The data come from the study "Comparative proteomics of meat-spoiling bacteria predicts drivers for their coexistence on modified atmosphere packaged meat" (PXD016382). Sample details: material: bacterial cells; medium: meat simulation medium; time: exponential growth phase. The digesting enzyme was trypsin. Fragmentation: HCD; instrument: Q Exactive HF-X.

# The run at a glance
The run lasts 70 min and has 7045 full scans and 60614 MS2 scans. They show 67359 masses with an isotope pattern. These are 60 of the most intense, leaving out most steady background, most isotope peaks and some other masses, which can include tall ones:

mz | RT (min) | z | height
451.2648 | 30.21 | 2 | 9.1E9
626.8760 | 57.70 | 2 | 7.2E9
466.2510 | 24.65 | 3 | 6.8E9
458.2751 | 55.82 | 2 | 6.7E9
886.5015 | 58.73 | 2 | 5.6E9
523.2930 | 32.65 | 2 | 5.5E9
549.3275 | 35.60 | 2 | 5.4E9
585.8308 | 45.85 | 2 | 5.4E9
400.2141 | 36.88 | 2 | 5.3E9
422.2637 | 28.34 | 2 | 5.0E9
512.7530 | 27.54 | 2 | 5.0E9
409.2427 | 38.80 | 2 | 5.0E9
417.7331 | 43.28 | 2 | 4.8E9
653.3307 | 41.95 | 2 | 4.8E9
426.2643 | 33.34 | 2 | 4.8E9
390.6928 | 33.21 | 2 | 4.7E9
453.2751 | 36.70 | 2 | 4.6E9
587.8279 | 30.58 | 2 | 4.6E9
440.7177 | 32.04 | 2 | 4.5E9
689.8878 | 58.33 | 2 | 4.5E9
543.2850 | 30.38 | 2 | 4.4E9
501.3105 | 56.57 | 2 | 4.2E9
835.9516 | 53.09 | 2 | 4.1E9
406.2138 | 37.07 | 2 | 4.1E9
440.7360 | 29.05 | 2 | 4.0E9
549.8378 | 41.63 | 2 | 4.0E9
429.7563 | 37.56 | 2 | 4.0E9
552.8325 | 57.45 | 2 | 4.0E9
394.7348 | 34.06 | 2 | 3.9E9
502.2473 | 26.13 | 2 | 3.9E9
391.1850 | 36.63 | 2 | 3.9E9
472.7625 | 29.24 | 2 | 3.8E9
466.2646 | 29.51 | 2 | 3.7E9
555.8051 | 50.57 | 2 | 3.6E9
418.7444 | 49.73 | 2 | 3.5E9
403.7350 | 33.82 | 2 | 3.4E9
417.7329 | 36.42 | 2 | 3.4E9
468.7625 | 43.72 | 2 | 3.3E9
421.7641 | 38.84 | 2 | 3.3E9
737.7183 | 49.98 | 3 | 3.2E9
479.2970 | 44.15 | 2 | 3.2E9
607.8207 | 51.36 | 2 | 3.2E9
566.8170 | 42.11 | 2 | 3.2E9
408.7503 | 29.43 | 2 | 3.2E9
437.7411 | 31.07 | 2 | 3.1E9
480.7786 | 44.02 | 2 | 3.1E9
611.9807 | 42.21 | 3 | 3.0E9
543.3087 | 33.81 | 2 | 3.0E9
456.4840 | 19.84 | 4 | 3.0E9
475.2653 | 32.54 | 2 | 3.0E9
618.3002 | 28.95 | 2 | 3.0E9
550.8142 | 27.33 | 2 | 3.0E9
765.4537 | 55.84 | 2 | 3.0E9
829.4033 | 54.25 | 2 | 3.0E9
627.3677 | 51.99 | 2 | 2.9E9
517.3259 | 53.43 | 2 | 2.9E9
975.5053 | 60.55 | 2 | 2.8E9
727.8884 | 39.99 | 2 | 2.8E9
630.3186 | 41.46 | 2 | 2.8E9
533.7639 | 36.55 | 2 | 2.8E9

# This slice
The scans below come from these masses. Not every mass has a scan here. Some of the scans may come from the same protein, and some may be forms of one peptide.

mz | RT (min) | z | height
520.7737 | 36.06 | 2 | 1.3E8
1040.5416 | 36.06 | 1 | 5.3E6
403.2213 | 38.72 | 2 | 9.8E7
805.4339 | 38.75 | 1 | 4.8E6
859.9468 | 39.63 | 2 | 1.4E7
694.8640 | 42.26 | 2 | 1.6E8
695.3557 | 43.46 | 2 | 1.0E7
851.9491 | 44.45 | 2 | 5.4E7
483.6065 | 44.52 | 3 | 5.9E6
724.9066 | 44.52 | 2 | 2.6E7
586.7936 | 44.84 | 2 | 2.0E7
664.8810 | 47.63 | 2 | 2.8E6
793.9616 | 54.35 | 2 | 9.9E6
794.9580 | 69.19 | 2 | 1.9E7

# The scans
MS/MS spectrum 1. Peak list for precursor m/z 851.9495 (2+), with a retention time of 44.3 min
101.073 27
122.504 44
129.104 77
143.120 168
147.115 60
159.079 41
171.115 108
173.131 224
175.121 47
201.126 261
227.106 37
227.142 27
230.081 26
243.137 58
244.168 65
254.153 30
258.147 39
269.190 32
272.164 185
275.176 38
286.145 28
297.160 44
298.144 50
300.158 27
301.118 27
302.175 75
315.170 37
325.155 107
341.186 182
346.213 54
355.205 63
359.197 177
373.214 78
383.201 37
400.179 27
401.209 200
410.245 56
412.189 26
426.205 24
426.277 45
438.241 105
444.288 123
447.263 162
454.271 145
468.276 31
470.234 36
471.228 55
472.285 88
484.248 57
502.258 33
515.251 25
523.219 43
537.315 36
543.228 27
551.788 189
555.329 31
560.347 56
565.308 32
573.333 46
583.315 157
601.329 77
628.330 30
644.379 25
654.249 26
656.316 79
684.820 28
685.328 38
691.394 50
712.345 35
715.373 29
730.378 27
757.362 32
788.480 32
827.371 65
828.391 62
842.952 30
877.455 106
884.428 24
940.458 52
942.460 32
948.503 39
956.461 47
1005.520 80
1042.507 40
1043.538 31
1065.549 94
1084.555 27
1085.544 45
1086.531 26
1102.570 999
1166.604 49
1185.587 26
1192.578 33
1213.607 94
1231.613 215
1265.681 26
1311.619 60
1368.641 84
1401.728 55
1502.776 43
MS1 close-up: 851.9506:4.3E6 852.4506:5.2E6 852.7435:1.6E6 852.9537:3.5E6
Peak annotations: 1102.57 = y11 | 201.13 = b2 | 173.13 = a2 | 1231.61 = y12 | 401.21 = int(TGIE) | 551.79 = y11 2+ | 272.16 = int(TGI) | 341.19 = b4-H2O | 359.20 = b4 | 143.12 = int(GI-CO) | 447.26 = y4 | 583.32 = b6-H2O | 454.27 = b5-H2O | 444.29 = a5 | 171.12 = int(GI) | 877.46 = y8 | 1213.61 = y12-H2O | 472.29 = b5 | 1005.52 = y10 | 601.33 = b6 | 129.10 = y1-H2O | 302.18 = b3 | 147.12 = y1 | 243.14 = int(IE) | 560.35 = y5 | 1401.73 = y14 | 346.21 = y3 | 691.39 = y6 | 573.33 = a6 | 1085.54 = y11-NH3 | 1502.78 = y15 | 159.08 = int(TG) | 948.50 = y9 | 258.15 = y2-NH3 | 275.18 = y2 | 227.11 = int(EP) | 842.95 = precursor-H2O 2+ | 254.15 = int(TGI-H2O) | 543.23 = int(PGAGEM) | 1084.56 = y11-H2O | 300.16 = int(GIE) | 101.07 = imm. Q | 412.19 = int(PGAGE)
Best hit: TVTGIEPGAGEMITAQK, high, 99%
Protein: Glycine betaine ABC transport system, permease protein OpuAB / Glycine betaine ABC transport system, glycine betaine-binding protein OpuAC (C122C_1103, A0ABP2BD70)

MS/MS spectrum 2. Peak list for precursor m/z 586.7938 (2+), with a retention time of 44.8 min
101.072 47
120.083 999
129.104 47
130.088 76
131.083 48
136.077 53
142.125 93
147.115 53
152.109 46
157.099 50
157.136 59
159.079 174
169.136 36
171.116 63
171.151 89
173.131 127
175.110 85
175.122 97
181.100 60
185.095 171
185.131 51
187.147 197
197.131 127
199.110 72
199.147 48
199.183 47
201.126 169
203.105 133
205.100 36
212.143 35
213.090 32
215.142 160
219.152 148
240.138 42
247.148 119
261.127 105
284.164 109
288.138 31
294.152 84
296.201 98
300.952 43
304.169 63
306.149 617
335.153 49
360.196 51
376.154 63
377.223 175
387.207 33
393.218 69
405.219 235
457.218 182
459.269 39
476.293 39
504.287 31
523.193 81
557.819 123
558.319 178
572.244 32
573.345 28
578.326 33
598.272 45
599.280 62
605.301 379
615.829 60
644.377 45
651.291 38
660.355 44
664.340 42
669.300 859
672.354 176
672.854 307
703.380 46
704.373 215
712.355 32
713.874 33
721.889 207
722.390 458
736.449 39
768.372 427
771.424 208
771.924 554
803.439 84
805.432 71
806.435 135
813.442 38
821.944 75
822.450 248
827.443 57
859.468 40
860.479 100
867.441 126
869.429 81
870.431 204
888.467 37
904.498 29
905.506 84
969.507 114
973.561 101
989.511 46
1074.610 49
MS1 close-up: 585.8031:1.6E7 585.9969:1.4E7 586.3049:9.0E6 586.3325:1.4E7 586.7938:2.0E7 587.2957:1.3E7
Peak annotations: 120.08 = imm. F | 669.30 = y5 | 306.15 = b3 | 768.37 = y6 | 605.30 = y5-CH4SO | 405.22 = b4 | 704.37 = y6-CH4SO | 457.22 = y3 | 377.22 = a4 | 159.08 = b2 | 867.44 = y7 | 296.20 = int(VVP) | 803.44 = y7-CH4SO | 294.15 = y2 | 523.19 = int(PDYM[+15.9949]) | 130.09 = y1-NH3 | 393.22 = y3-CH4SO | 376.15 = int(PDY) | 304.17 = int(GFV) | 136.08 = imm. Y | 147.12 = y1 | 335.15 = y5 2+ | 131.08 = a2 | 129.10 = y1-H2O | 476.29 = a5 | 651.29 = y5-H2O | 387.21 = b4-H2O | 572.24 = y4 | 504.29 = b5 | 288.14 = b3-H2O
Best hit: TGFVVPDYM[+15.9949]K, high, 99%
Protein: Glycine betaine ABC transport system, permease protein OpuAB / Glycine betaine ABC transport system, glycine betaine-binding protein OpuAC (C122C_1103, A0ABP2BD70)

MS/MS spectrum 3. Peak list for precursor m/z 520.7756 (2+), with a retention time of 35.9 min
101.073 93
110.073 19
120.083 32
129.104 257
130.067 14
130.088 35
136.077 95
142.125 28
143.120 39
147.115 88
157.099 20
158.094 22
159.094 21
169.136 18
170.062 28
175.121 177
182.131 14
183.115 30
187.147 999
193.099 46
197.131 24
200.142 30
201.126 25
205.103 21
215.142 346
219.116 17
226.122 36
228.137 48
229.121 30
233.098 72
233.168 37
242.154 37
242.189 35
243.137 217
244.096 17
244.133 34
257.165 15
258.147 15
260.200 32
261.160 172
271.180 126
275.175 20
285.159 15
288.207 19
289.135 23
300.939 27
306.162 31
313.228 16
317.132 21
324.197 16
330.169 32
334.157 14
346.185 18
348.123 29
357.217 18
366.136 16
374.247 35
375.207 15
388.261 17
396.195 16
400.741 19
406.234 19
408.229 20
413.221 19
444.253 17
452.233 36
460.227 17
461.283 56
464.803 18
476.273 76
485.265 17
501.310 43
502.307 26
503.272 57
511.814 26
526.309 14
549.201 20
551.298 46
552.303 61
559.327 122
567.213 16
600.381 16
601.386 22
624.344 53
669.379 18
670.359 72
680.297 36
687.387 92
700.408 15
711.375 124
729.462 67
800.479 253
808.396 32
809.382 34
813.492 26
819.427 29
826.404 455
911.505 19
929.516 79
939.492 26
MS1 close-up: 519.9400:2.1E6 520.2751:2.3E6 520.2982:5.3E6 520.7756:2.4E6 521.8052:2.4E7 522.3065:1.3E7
Peak annotations: 187.15 = a2 | 826.40 = y7 | 215.14 = b2 | 129.10 = y1-H2O | 711.38 = y6 | 136.08 = imm. Y | 147.12 = y1 | 461.28 = y4 | 624.34 = y5 | 228.14 = int(NL) | 374.25 = y3 | 242.19 = y2-H2O | 130.09 = y1-NH3 | 809.38 = y7-NH3 | 808.40 = y7-H2O | 330.17 = b3 | 260.20 = y2 | 200.14 = int(NL-CO) | 229.12 = int(LD) | 348.12 = int(DSY-H2O) | 939.49 = y8 | 201.13 = int(LD-CO) | 197.13 = b2-H2O | 357.22 = y3-NH3 | 444.25 = y4-NH3 | 366.14 = int(DSY)
Best hit: TLDSYSNLK, high, 99%
Protein: Glycine betaine ABC transport system, permease protein OpuAB / Glycine betaine ABC transport system, glycine betaine-binding protein OpuAC (C122C_1103, A0ABP2BD70)

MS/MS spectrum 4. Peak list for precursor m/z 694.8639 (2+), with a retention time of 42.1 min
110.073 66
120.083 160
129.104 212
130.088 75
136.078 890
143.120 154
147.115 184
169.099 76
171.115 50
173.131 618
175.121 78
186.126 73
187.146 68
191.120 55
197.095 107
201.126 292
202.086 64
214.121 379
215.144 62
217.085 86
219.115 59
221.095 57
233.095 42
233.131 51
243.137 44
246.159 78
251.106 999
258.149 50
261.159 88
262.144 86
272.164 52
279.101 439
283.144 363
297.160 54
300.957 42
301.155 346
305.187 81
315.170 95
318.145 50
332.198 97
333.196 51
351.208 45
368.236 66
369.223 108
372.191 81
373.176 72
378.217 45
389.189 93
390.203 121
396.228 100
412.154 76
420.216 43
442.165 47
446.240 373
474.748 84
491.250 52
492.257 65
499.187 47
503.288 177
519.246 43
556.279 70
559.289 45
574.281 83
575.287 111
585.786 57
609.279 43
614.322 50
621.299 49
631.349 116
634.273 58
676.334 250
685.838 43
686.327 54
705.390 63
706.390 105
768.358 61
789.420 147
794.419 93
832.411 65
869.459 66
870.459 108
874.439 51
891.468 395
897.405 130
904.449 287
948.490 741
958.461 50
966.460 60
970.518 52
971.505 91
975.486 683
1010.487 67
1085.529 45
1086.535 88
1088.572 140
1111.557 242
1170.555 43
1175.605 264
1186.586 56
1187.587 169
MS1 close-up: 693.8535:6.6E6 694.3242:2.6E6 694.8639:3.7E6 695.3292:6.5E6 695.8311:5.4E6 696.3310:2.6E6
Peak annotations: 975.49 = y9 | 214.12 = b2 | 283.14 = b3-H2O | 301.16 = b3 | 904.45 = y8 | 1175.61 = y11 | 676.33 = y6 | 129.10 = y1-H2O | 147.12 = y1 | 789.42 = y7 | 1088.57 = y10 | 575.29 = y5 | 197.10 = b2-NH3 | 396.23 = b4-H2O | 332.20 = y3 | 315.17 = y3-NH3 | 261.16 = y2 | 130.09 = y1-NH3 | 186.13 = a2 | 272.16 = int(SIA) | 958.46 = y9-NH3
Best hit: VNSIADLTNEANK, high, 98%
Protein: Glycine betaine ABC transport system, permease protein OpuAB / Glycine betaine ABC transport system, glycine betaine-binding protein OpuAC (C122C_1103, A0ABP2BD70)
Apparently also in the isolation window: DYYGPYQIQDK (2+, m/z 695.33): 262.14 = y2 | 279.10 = b2 | 390.20 = y3 | 442.17 = b3 | 499.19 = b4 | 503.29 = y4 | 631.35 = y5 | 794.42 = y6 | 891.47 = y7 | 948.49 = y8 | 1111.56 = y9

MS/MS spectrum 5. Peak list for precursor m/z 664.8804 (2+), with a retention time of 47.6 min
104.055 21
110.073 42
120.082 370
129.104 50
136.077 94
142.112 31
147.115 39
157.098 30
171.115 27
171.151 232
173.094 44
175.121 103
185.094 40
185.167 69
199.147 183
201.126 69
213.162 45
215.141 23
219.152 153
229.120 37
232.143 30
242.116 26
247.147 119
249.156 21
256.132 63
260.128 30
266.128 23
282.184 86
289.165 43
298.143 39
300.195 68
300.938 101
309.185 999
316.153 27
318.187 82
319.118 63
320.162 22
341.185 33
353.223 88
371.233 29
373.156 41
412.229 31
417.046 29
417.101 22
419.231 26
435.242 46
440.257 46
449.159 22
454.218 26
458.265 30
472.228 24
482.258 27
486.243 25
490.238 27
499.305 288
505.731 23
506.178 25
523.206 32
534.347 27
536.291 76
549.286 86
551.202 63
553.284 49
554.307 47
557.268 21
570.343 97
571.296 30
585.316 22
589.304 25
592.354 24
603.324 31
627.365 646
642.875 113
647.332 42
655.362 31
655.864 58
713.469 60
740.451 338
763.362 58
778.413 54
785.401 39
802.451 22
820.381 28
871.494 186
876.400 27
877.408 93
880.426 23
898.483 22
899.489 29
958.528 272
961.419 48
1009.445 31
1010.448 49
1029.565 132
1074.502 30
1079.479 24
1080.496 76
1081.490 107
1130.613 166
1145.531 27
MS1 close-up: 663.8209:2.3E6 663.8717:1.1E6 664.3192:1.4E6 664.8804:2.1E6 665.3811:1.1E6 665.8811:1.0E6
Peak annotations: 627.37 = y7 | 740.45 = y8 | 499.31 = y5 | 958.53 = y10 | 171.15 = a2 | 871.49 = y9 | 199.15 = b2 | 1130.61 = y12 | 1029.57 = y11 | 175.12 = y1 | 570.34 = y6 | 353.22 = b4-H2O | 282.18 = b3-H2O | 300.20 = b3 | 440.26 = b5-H2O | 260.13 = int(TAS) | 458.27 = b5 | 571.30 = b6-H2O | 232.14 = y2 | 371.23 = b4 | 242.12 = int(TAS-H2O) | 589.30 = b6 | 104.06 = imm. M
Best hit: VVTASMIGAPGLGR, high, 99%
Protein: Glycine betaine ABC transport system, permease protein OpuAB / Glycine betaine ABC transport system, glycine betaine-binding protein OpuAC (C122C_1103, A0ABP2BD70)

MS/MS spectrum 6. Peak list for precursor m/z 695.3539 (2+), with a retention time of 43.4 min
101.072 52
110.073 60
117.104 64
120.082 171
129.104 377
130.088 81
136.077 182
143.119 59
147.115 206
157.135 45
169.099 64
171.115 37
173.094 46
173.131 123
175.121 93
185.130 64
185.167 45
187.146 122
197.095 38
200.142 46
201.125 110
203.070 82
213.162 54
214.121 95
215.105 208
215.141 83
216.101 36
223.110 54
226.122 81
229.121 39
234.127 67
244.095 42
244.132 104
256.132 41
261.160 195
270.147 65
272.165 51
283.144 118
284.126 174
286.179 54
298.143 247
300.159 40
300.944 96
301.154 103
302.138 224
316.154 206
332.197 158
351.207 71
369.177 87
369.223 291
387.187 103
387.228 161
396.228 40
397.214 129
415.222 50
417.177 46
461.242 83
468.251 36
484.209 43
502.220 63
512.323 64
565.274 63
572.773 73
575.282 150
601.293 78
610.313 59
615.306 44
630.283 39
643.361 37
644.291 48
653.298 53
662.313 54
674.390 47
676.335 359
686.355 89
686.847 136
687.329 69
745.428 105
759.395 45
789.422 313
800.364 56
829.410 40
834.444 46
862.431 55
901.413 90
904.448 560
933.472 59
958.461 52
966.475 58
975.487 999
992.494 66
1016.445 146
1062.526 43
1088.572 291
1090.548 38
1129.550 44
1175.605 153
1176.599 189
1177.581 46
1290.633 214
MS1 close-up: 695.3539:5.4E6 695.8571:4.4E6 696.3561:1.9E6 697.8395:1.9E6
Compared with scan 4, the neutral mass is about 0.98 Da heavier. The peaks in common include scan 4's y3, y5, y6, y7, y8, y9, y10 and y11. Shifted by that mass: that scan's b2 to 215.11, b3 to 302.14.
Peak annotations: 975.49 = y9 | 904.45 = y8 | 129.10 = y1-H2O | 676.34 = y6 | 789.42 = y7 | 1088.57 = y10 | 298.14 = int(N[+0.9840]SI-H2O) | 302.14 = b3 | 1290.63 = y12 | 215.11 = b2 | 147.12 = y1 | 316.15 = int(N[+0.9840]SI) | 261.16 = y2 | 1176.60 = y11 iso1 | 284.13 = b3-H2O | 387.23 = a4 | 332.20 = y3 | 1175.61 = y11 | 575.28 = y5 | 686.85 = precursor-NH3 2+ | 397.21 = b4-H2O | 173.13 = int(SI-CO) | 187.15 = int(LT-CO) | 201.13 = int(SI) | 244.13 = y2-NH3 | 686.36 = precursor-H2O 2+ | 215.14 = int(LT) | 461.24 = y4 | 203.07 = int(N[+0.9840]S) | 130.09 = y1-NH3 | 601.29 = b6 | 185.13 = int(IA) | 958.46 = y9-NH3 | 272.17 = int(SIA) | 415.22 = b4 | 157.14 = int(IA-CO) | 1129.55 = b11 | 244.10 = int(NE) | 300.16 = int(IAD) | 229.12 = int(DL) | 197.10 = b2-H2O | 216.10 = int(TN) | 468.25 = b5-H2O
Best hit: VN[+0.9840]SIADLTNEANK, high, 99%
Protein: Glycine betaine ABC transport system, permease protein OpuAB / Glycine betaine ABC transport system, glycine betaine-binding protein OpuAC (C122C_1103, A0ABP2BD70)

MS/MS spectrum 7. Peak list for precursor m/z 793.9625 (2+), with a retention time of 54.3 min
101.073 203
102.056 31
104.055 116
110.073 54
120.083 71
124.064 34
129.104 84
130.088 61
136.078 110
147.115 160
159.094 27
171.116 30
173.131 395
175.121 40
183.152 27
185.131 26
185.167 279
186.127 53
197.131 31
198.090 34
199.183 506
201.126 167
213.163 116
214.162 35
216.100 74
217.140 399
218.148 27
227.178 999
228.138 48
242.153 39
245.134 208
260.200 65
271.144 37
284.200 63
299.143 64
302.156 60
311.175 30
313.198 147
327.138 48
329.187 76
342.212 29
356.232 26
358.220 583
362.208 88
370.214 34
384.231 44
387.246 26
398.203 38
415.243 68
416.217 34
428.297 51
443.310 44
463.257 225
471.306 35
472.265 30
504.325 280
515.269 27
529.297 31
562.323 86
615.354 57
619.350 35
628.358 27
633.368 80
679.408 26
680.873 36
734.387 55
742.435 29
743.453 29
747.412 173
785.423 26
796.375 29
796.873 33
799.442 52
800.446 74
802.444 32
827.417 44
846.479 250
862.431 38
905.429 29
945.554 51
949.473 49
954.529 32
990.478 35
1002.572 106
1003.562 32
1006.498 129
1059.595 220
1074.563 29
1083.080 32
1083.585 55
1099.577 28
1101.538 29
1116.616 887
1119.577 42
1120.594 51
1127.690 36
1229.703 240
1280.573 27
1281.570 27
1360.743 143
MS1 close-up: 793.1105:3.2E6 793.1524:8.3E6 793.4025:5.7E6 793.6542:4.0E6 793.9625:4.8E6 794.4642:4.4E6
Peak annotations: 227.18 = b2 | 1116.62 = y12 | 358.22 = b3 | 199.18 = a2 | 217.14 = int(IM-CO) | 173.13 = int(VT-CO) | 846.48 = y8 | 1229.70 = y13 | 463.26 = y4 | 1059.60 = y11 | 245.13 = int(IM) | 101.07 = imm. Q | 747.41 = y7 | 201.13 = int(VT) | 147.12 = y1 | 1360.74 = y14 | 104.06 = imm. M | 1002.57 = y10 | 362.21 = y3 | 562.32 = y5 | 129.10 = y1-H2O | 633.37 = y6 | 216.10 = int(SQ) | 415.24 = int(IMIG) | 130.09 = y1-NH3 | 302.16 = int(MIG) | 615.35 = y13 2+ | 945.55 = y9 | 228.14 = int(IGG) | 384.23 = int(VVNA) | 443.31 = a4 | 271.14 = int(GGGV) | 680.87 = y14 2+ | 471.31 = b4 | 370.21 = int(GVVN) | 416.22 = int(VTSQ) | 198.09 = int(SQ-H2O) | 171.12 = int(IG)
Best hit: LIMIGGGVVNAVTSQK, high, 99%
Protein: Glycine betaine ABC transport system, permease protein OpuAB / Glycine betaine ABC transport system, glycine betaine-binding protein OpuAC (C122C_1103, A0ABP2BD70)

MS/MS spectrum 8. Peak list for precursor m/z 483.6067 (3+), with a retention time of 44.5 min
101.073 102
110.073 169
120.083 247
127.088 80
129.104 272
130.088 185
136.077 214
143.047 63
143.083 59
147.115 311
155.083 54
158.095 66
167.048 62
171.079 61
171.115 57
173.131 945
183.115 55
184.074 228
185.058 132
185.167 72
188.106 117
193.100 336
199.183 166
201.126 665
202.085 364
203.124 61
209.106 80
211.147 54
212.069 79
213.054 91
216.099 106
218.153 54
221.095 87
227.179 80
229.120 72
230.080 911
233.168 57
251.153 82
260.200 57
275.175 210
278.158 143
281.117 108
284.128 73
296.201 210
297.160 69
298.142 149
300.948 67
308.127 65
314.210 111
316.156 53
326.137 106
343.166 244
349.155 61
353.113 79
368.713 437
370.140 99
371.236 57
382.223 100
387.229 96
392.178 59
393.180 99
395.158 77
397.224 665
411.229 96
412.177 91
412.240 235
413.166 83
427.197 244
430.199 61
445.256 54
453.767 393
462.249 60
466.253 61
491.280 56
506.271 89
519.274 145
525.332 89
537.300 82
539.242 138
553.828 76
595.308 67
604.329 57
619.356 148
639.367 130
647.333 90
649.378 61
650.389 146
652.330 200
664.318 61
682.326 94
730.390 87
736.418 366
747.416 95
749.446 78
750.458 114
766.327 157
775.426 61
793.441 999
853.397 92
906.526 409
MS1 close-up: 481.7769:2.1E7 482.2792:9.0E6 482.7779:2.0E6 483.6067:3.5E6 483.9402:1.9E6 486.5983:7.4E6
Peak annotations: 793.44 = y8 | 230.08 = b2 | 201.13 = y2-NH3 | 397.22 = y8 2+ | 368.71 = y7 2+ | 906.53 = y9 | 453.77 = y9 2+ | 736.42 = y7 | 202.09 = a2 | 147.12 = y1 | 129.10 = y1-H2O | 343.17 = b3 | 412.24 = y4 | 296.20 = int(ISL-H2O) | 275.18 = y3 | 130.09 = y1-NH3 | 110.07 = imm. H | 199.18 = int(LL-CO) | 298.14 = int(DIS-H2O) | 519.27 = int(PNLHG) | 639.37 = y6 | 314.21 = int(ISL) | 326.14 = b3-NH3 | 213.05 = b2-NH3 | 251.15 = int(LH) | 127.09 = int(GP-CO) | 227.18 = int(LL) | 212.07 = b2-H2O | 553.83 = y11 2+ | 229.12 = int(DI) | 430.20 = b4 | 462.25 = int(PNLH) | 371.24 = int(SLLG) | 171.12 = int(LG) | 445.26 = y9-NH3 2+ | 155.08 = int(GP) | 218.15 = y2 | 316.16 = int(DIS)
Best hit: NDISLLGPNLHGAK, high, 99%
Protein: Glycine betaine ABC transport system, permease protein OpuAB / Glycine betaine ABC transport system, glycine betaine-binding protein OpuAC (C122C_1103, A0ABP2BD70)
Apparently also in the isolation window: GYQIIDMK (2+, m/z 484.26): 221.10 = b2 | 278.16 = y2 | 349.16 = b3 | 506.27 = y4 | 619.36 = y5 | 747.42 = y6

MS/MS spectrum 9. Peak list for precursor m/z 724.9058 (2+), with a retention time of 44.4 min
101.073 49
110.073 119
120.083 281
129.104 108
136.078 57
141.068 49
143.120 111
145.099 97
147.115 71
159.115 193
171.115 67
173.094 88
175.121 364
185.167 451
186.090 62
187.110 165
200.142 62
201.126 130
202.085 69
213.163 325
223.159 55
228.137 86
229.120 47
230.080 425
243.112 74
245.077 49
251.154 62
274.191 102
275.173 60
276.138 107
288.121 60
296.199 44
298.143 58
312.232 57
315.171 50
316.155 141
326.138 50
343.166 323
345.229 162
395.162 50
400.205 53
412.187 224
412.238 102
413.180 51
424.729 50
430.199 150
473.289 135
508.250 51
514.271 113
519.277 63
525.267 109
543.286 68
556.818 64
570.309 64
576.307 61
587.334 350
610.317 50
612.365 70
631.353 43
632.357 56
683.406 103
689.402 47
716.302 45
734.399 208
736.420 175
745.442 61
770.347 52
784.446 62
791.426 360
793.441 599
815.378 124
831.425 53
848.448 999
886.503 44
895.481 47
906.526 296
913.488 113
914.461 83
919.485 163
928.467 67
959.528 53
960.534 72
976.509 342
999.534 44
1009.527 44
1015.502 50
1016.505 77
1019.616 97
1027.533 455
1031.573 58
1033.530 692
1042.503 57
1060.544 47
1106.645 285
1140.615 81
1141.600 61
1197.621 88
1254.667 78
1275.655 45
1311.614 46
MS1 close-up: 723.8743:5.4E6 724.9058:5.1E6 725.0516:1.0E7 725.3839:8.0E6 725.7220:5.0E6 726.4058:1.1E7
Same neutral mass as scan 8, in a different charge state and at about the same time. Shared peaks include that scan's b3, b4, y1, y3, y4, y7, y8 and y9.
Peak annotations: 793.44 = y8 | 230.08 = b2 | 343.17 = b3 | 906.53 = y9 | 1106.65 = y11 | 412.19 = b4-H2O | 736.42 = y7 | 430.20 = b4 | 316.16 = int(DIS) | 201.13 = y2-NH3 | 110.07 = imm. H | 129.10 = y1-H2O | 412.24 = y4 | 1019.62 = y10 | 147.12 = y1 | 202.09 = a2 | 543.29 = b5 | 519.28 = int(PNLHG) | 200.14 = y2-H2O | 275.17 = y3 | 298.14 = int(DIS-H2O) | 315.17 = a3 | 326.14 = b3-NH3
Best hit: NDISLLGPNLHGAK, high, 99%
Protein: Glycine betaine ABC transport system, permease protein OpuAB / Glycine betaine ABC transport system, glycine betaine-binding protein OpuAC (C122C_1103, A0ABP2BD70)
Apparently also in the isolation window: IVVYHATENLGGAGGFNQAVR (3+, m/z 725.05): 175.12 = y1 | 213.16 = b2 | 274.19 = y2 | 312.23 = b3 | 345.23 = y3 | 473.29 = y4 | 587.33 = y5 | 734.40 = y6 | 784.45 = b7 | 791.43 = y7 | 848.45 = y8 | 913.49 = b8 | 919.49 = y9 | 976.51 = y10 | 1027.53 = b9 | 1033.53 = y11 | 1140.62 = b10 | 1254.67 = b12

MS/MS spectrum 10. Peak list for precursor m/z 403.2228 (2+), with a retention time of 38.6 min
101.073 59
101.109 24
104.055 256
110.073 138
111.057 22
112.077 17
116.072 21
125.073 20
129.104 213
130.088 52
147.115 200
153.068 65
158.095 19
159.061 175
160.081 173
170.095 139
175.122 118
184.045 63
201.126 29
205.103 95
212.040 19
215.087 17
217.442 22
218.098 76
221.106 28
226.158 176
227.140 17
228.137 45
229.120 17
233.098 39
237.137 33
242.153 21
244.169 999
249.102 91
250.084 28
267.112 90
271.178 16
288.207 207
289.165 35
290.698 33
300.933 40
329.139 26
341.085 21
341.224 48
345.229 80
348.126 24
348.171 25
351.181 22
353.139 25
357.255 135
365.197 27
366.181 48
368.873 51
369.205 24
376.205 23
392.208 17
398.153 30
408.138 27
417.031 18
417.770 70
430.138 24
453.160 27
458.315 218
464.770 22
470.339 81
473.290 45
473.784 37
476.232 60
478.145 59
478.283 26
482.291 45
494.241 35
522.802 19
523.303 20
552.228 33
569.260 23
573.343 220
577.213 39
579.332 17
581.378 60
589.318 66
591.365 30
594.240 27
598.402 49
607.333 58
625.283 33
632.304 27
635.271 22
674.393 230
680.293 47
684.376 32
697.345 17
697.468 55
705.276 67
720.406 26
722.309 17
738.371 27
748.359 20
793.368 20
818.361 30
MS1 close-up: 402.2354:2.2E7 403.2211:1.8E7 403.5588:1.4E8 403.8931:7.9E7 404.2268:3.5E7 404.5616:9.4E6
Peak annotations: 104.06 = imm. M | 674.39 = y6 | 573.34 = y5 | 458.32 = y4 | 288.21 = y2 | 175.12 = y1 | 205.10 = a2 | 345.23 = y3 | 233.10 = b2 | 348.13 = b3 | 158.10 = y1-NH3 | 215.09 = b2-H2O | 271.18 = y2-NH3
Best hit: MTDLGIR, high, 99%
Protein: Glycine betaine ABC transport system, permease protein OpuAB / Glycine betaine ABC transport system, glycine betaine-binding protein OpuAC (C122C_1103, A0ABP2BD70)
Apparently also in the isolation window: NMEHVQIIPK (3+, m/z 403.56): 147.12 = y1 | 244.17 = y2 | 357.26 = y3 | 470.34 = y4 | 598.40 = y5 | 697.47 = y6

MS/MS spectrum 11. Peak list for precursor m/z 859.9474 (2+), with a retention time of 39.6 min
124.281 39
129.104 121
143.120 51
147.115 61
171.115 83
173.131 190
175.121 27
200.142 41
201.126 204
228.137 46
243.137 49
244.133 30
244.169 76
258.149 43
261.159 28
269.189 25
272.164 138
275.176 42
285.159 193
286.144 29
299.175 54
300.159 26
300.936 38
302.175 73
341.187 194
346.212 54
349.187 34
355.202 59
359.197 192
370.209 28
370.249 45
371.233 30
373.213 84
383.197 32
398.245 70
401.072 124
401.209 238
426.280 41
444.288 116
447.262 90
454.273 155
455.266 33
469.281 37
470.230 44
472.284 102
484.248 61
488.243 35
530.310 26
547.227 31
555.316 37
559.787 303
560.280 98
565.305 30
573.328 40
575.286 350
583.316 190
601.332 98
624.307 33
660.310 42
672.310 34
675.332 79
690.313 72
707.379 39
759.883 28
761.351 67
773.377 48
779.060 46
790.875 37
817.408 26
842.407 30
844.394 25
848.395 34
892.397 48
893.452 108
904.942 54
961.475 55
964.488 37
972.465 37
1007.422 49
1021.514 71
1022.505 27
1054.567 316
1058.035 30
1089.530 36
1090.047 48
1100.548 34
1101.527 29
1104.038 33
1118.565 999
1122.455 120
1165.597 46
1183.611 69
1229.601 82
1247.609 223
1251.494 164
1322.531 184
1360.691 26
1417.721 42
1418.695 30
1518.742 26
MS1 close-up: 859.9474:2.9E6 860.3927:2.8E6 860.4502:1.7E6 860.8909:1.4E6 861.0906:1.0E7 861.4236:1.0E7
Compared with scan 1, the neutral mass is about 16.00 Da heavier. Recurring here: scan 1's b3, b4, b5, b6, y1, y2, y3 and y4. Shifted by that mass: that scan's y6 to 707.38, y8 to 893.45, y9 to 964.49, y10 to 1021.51, y11 to 1118.57.
Peak annotations: 1118.57 = y11 | 1054.57 = y11-CH4SO | 559.79 = y11 2+ | 401.21 = int(TGIE) | 1247.61 = y12 | 201.13 = b2 | 341.19 = b4-H2O | 359.20 = b4 | 173.13 = a2 | 583.32 = b6-H2O | 454.27 = b5-H2O | 272.16 = int(TGI) | 129.10 = y1-H2O | 444.29 = a5 | 893.45 = y8 | 472.28 = b5 | 601.33 = b6 | 447.26 = y4 | 171.12 = int(GI) | 1229.60 = y12-H2O | 302.18 = b3 | 1021.51 = y10 | 1183.61 = y12-CH4SO | 147.12 = y1 | 346.21 = y3 | 143.12 = int(GI-CO) | 243.14 = int(IE) | 258.15 = y2-NH3 | 275.18 = y2 | 1417.72 = y14 | 573.33 = a6 | 707.38 = y6 | 964.49 = y9 | 1100.55 = y11-H2O | 624.31 = y12 2+ | 371.23 = int(VTGI) | 1101.53 = y11-NH3 | 759.88 = y15 2+ | 300.16 = int(GIE) | 1360.69 = y13
Best hit: TVTGIEPGAGEM[+15.9949]ITAQK, high, 99%
Protein: Glycine betaine ABC transport system, permease protein OpuAB / Glycine betaine ABC transport system, glycine betaine-binding protein OpuAC (C122C_1103, A0ABP2BD70)

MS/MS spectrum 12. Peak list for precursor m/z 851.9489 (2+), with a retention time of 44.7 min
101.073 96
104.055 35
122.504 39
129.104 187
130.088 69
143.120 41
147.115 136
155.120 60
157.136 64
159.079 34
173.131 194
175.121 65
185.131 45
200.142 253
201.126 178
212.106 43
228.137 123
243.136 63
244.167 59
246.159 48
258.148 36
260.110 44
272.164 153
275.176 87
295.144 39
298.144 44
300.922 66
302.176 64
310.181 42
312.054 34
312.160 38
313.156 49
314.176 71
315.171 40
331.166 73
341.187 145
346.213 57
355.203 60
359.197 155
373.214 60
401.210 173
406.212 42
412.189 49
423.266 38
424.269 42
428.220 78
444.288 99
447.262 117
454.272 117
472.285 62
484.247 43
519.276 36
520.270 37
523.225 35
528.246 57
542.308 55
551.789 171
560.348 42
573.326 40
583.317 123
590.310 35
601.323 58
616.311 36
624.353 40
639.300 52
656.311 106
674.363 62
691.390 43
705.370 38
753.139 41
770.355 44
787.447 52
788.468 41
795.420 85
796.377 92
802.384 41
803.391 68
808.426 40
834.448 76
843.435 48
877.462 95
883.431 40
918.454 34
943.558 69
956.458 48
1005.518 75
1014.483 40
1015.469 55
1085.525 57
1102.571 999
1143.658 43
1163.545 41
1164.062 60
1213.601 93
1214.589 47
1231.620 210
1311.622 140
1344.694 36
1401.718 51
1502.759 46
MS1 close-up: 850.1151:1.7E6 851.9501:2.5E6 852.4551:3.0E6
The same precursor as scan 1 and at about the same time. The peaks in common include that scan's y6, y8, y10, y11, y11 2+, y12, y14 and y15.
Peak annotations: 1102.57 = y11 | 1231.62 = y12 | 173.13 = a2 | 129.10 = y1-H2O | 201.13 = b2 | 401.21 = int(TGIE) | 551.79 = y11 2+ | 359.20 = b4 | 272.16 = int(TGI) | 341.19 = b4-H2O | 147.12 = y1 | 583.32 = b6-H2O | 447.26 = y4 | 454.27 = b5-H2O | 444.29 = a5 | 101.07 = imm. Q | 877.46 = y8 | 1213.60 = y12-H2O | 275.18 = y2 | 1005.52 = y10 | 130.09 = y1-NH3 | 302.18 = b3 | 243.14 = int(IE) | 674.36 = y6-NH3 | 472.29 = b5 | 601.32 = b6 | 346.21 = y3 | 1401.72 = y14 | 412.19 = int(PGAGE) | 843.44 = precursor-NH3 2+ | 1214.59 = y12-NH3 | 1502.76 = y15 | 691.39 = y6 | 560.35 = y5 | 808.43 = b9-H2O | 258.15 = y2-NH3 | 616.31 = y12 2+ | 1344.69 = y13 | 104.06 = imm. M | 159.08 = int(TG)
Best hit: TVTGIEPGAGEMITAQK, high, 99%
Protein: Glycine betaine ABC transport system, permease protein OpuAB / Glycine betaine ABC transport system, glycine betaine-binding protein OpuAC (C122C_1103, A0ABP2BD70)

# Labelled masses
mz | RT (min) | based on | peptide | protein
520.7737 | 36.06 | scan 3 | TLDSYSNLK | Glycine betaine ABC transport system, permease protein OpuAB / Glycine betaine ABC transport system, glycine betaine-binding protein OpuAC (A0ABP2BD70)
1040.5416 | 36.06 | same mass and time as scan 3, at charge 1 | TLDSYSNLK | Glycine betaine ABC transport system, permease protein OpuAB / Glycine betaine ABC transport system, glycine betaine-binding protein OpuAC (A0ABP2BD70)
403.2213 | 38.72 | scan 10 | MTDLGIR | Glycine betaine ABC transport system, permease protein OpuAB / Glycine betaine ABC transport system, glycine betaine-binding protein OpuAC (A0ABP2BD70)
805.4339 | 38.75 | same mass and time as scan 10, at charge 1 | MTDLGIR | Glycine betaine ABC transport system, permease protein OpuAB / Glycine betaine ABC transport system, glycine betaine-binding protein OpuAC (A0ABP2BD70)
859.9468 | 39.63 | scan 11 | TVTGIEPGAGEM[+15.9949]ITAQK | Glycine betaine ABC transport system, permease protein OpuAB / Glycine betaine ABC transport system, glycine betaine-binding protein OpuAC (A0ABP2BD70)
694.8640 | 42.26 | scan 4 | VNSIADLTNEANK | Glycine betaine ABC transport system, permease protein OpuAB / Glycine betaine ABC transport system, glycine betaine-binding protein OpuAC (A0ABP2BD70)
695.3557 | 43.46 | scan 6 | VN[+0.9840]SIADLTNEANK | Glycine betaine ABC transport system, permease protein OpuAB / Glycine betaine ABC transport system, glycine betaine-binding protein OpuAC (A0ABP2BD70)
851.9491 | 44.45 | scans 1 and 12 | TVTGIEPGAGEMITAQK | Glycine betaine ABC transport system, permease protein OpuAB / Glycine betaine ABC transport system, glycine betaine-binding protein OpuAC (A0ABP2BD70)
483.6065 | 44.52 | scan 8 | NDISLLGPNLHGAK | Glycine betaine ABC transport system, permease protein OpuAB / Glycine betaine ABC transport system, glycine betaine-binding protein OpuAC (A0ABP2BD70)
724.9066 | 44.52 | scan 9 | NDISLLGPNLHGAK | Glycine betaine ABC transport system, permease protein OpuAB / Glycine betaine ABC transport system, glycine betaine-binding protein OpuAC (A0ABP2BD70)
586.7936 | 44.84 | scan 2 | TGFVVPDYM[+15.9949]K | Glycine betaine ABC transport system, permease protein OpuAB / Glycine betaine ABC transport system, glycine betaine-binding protein OpuAC (A0ABP2BD70)
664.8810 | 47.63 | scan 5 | VVTASMIGAPGLGR | Glycine betaine ABC transport system, permease protein OpuAB / Glycine betaine ABC transport system, glycine betaine-binding protein OpuAC (A0ABP2BD70)
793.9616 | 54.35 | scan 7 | LIMIGGGVVNAVTSQK | Glycine betaine ABC transport system, permease protein OpuAB / Glycine betaine ABC transport system, glycine betaine-binding protein OpuAC (A0ABP2BD70)
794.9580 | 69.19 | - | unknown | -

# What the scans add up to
- Scans 1, 2, 3, 4, 5, 6, 7, 8, 9, 10, 11 and 12: 8 peptides of Glycine betaine ABC transport system, permease protein OpuAB / Glycine betaine ABC transport system, glycine betaine-binding protein OpuAC (C122C_1103, A0ABP2BD70). These scans cover residues 172-178, 226-239, 297-312 and 386-448 of its 568 residues.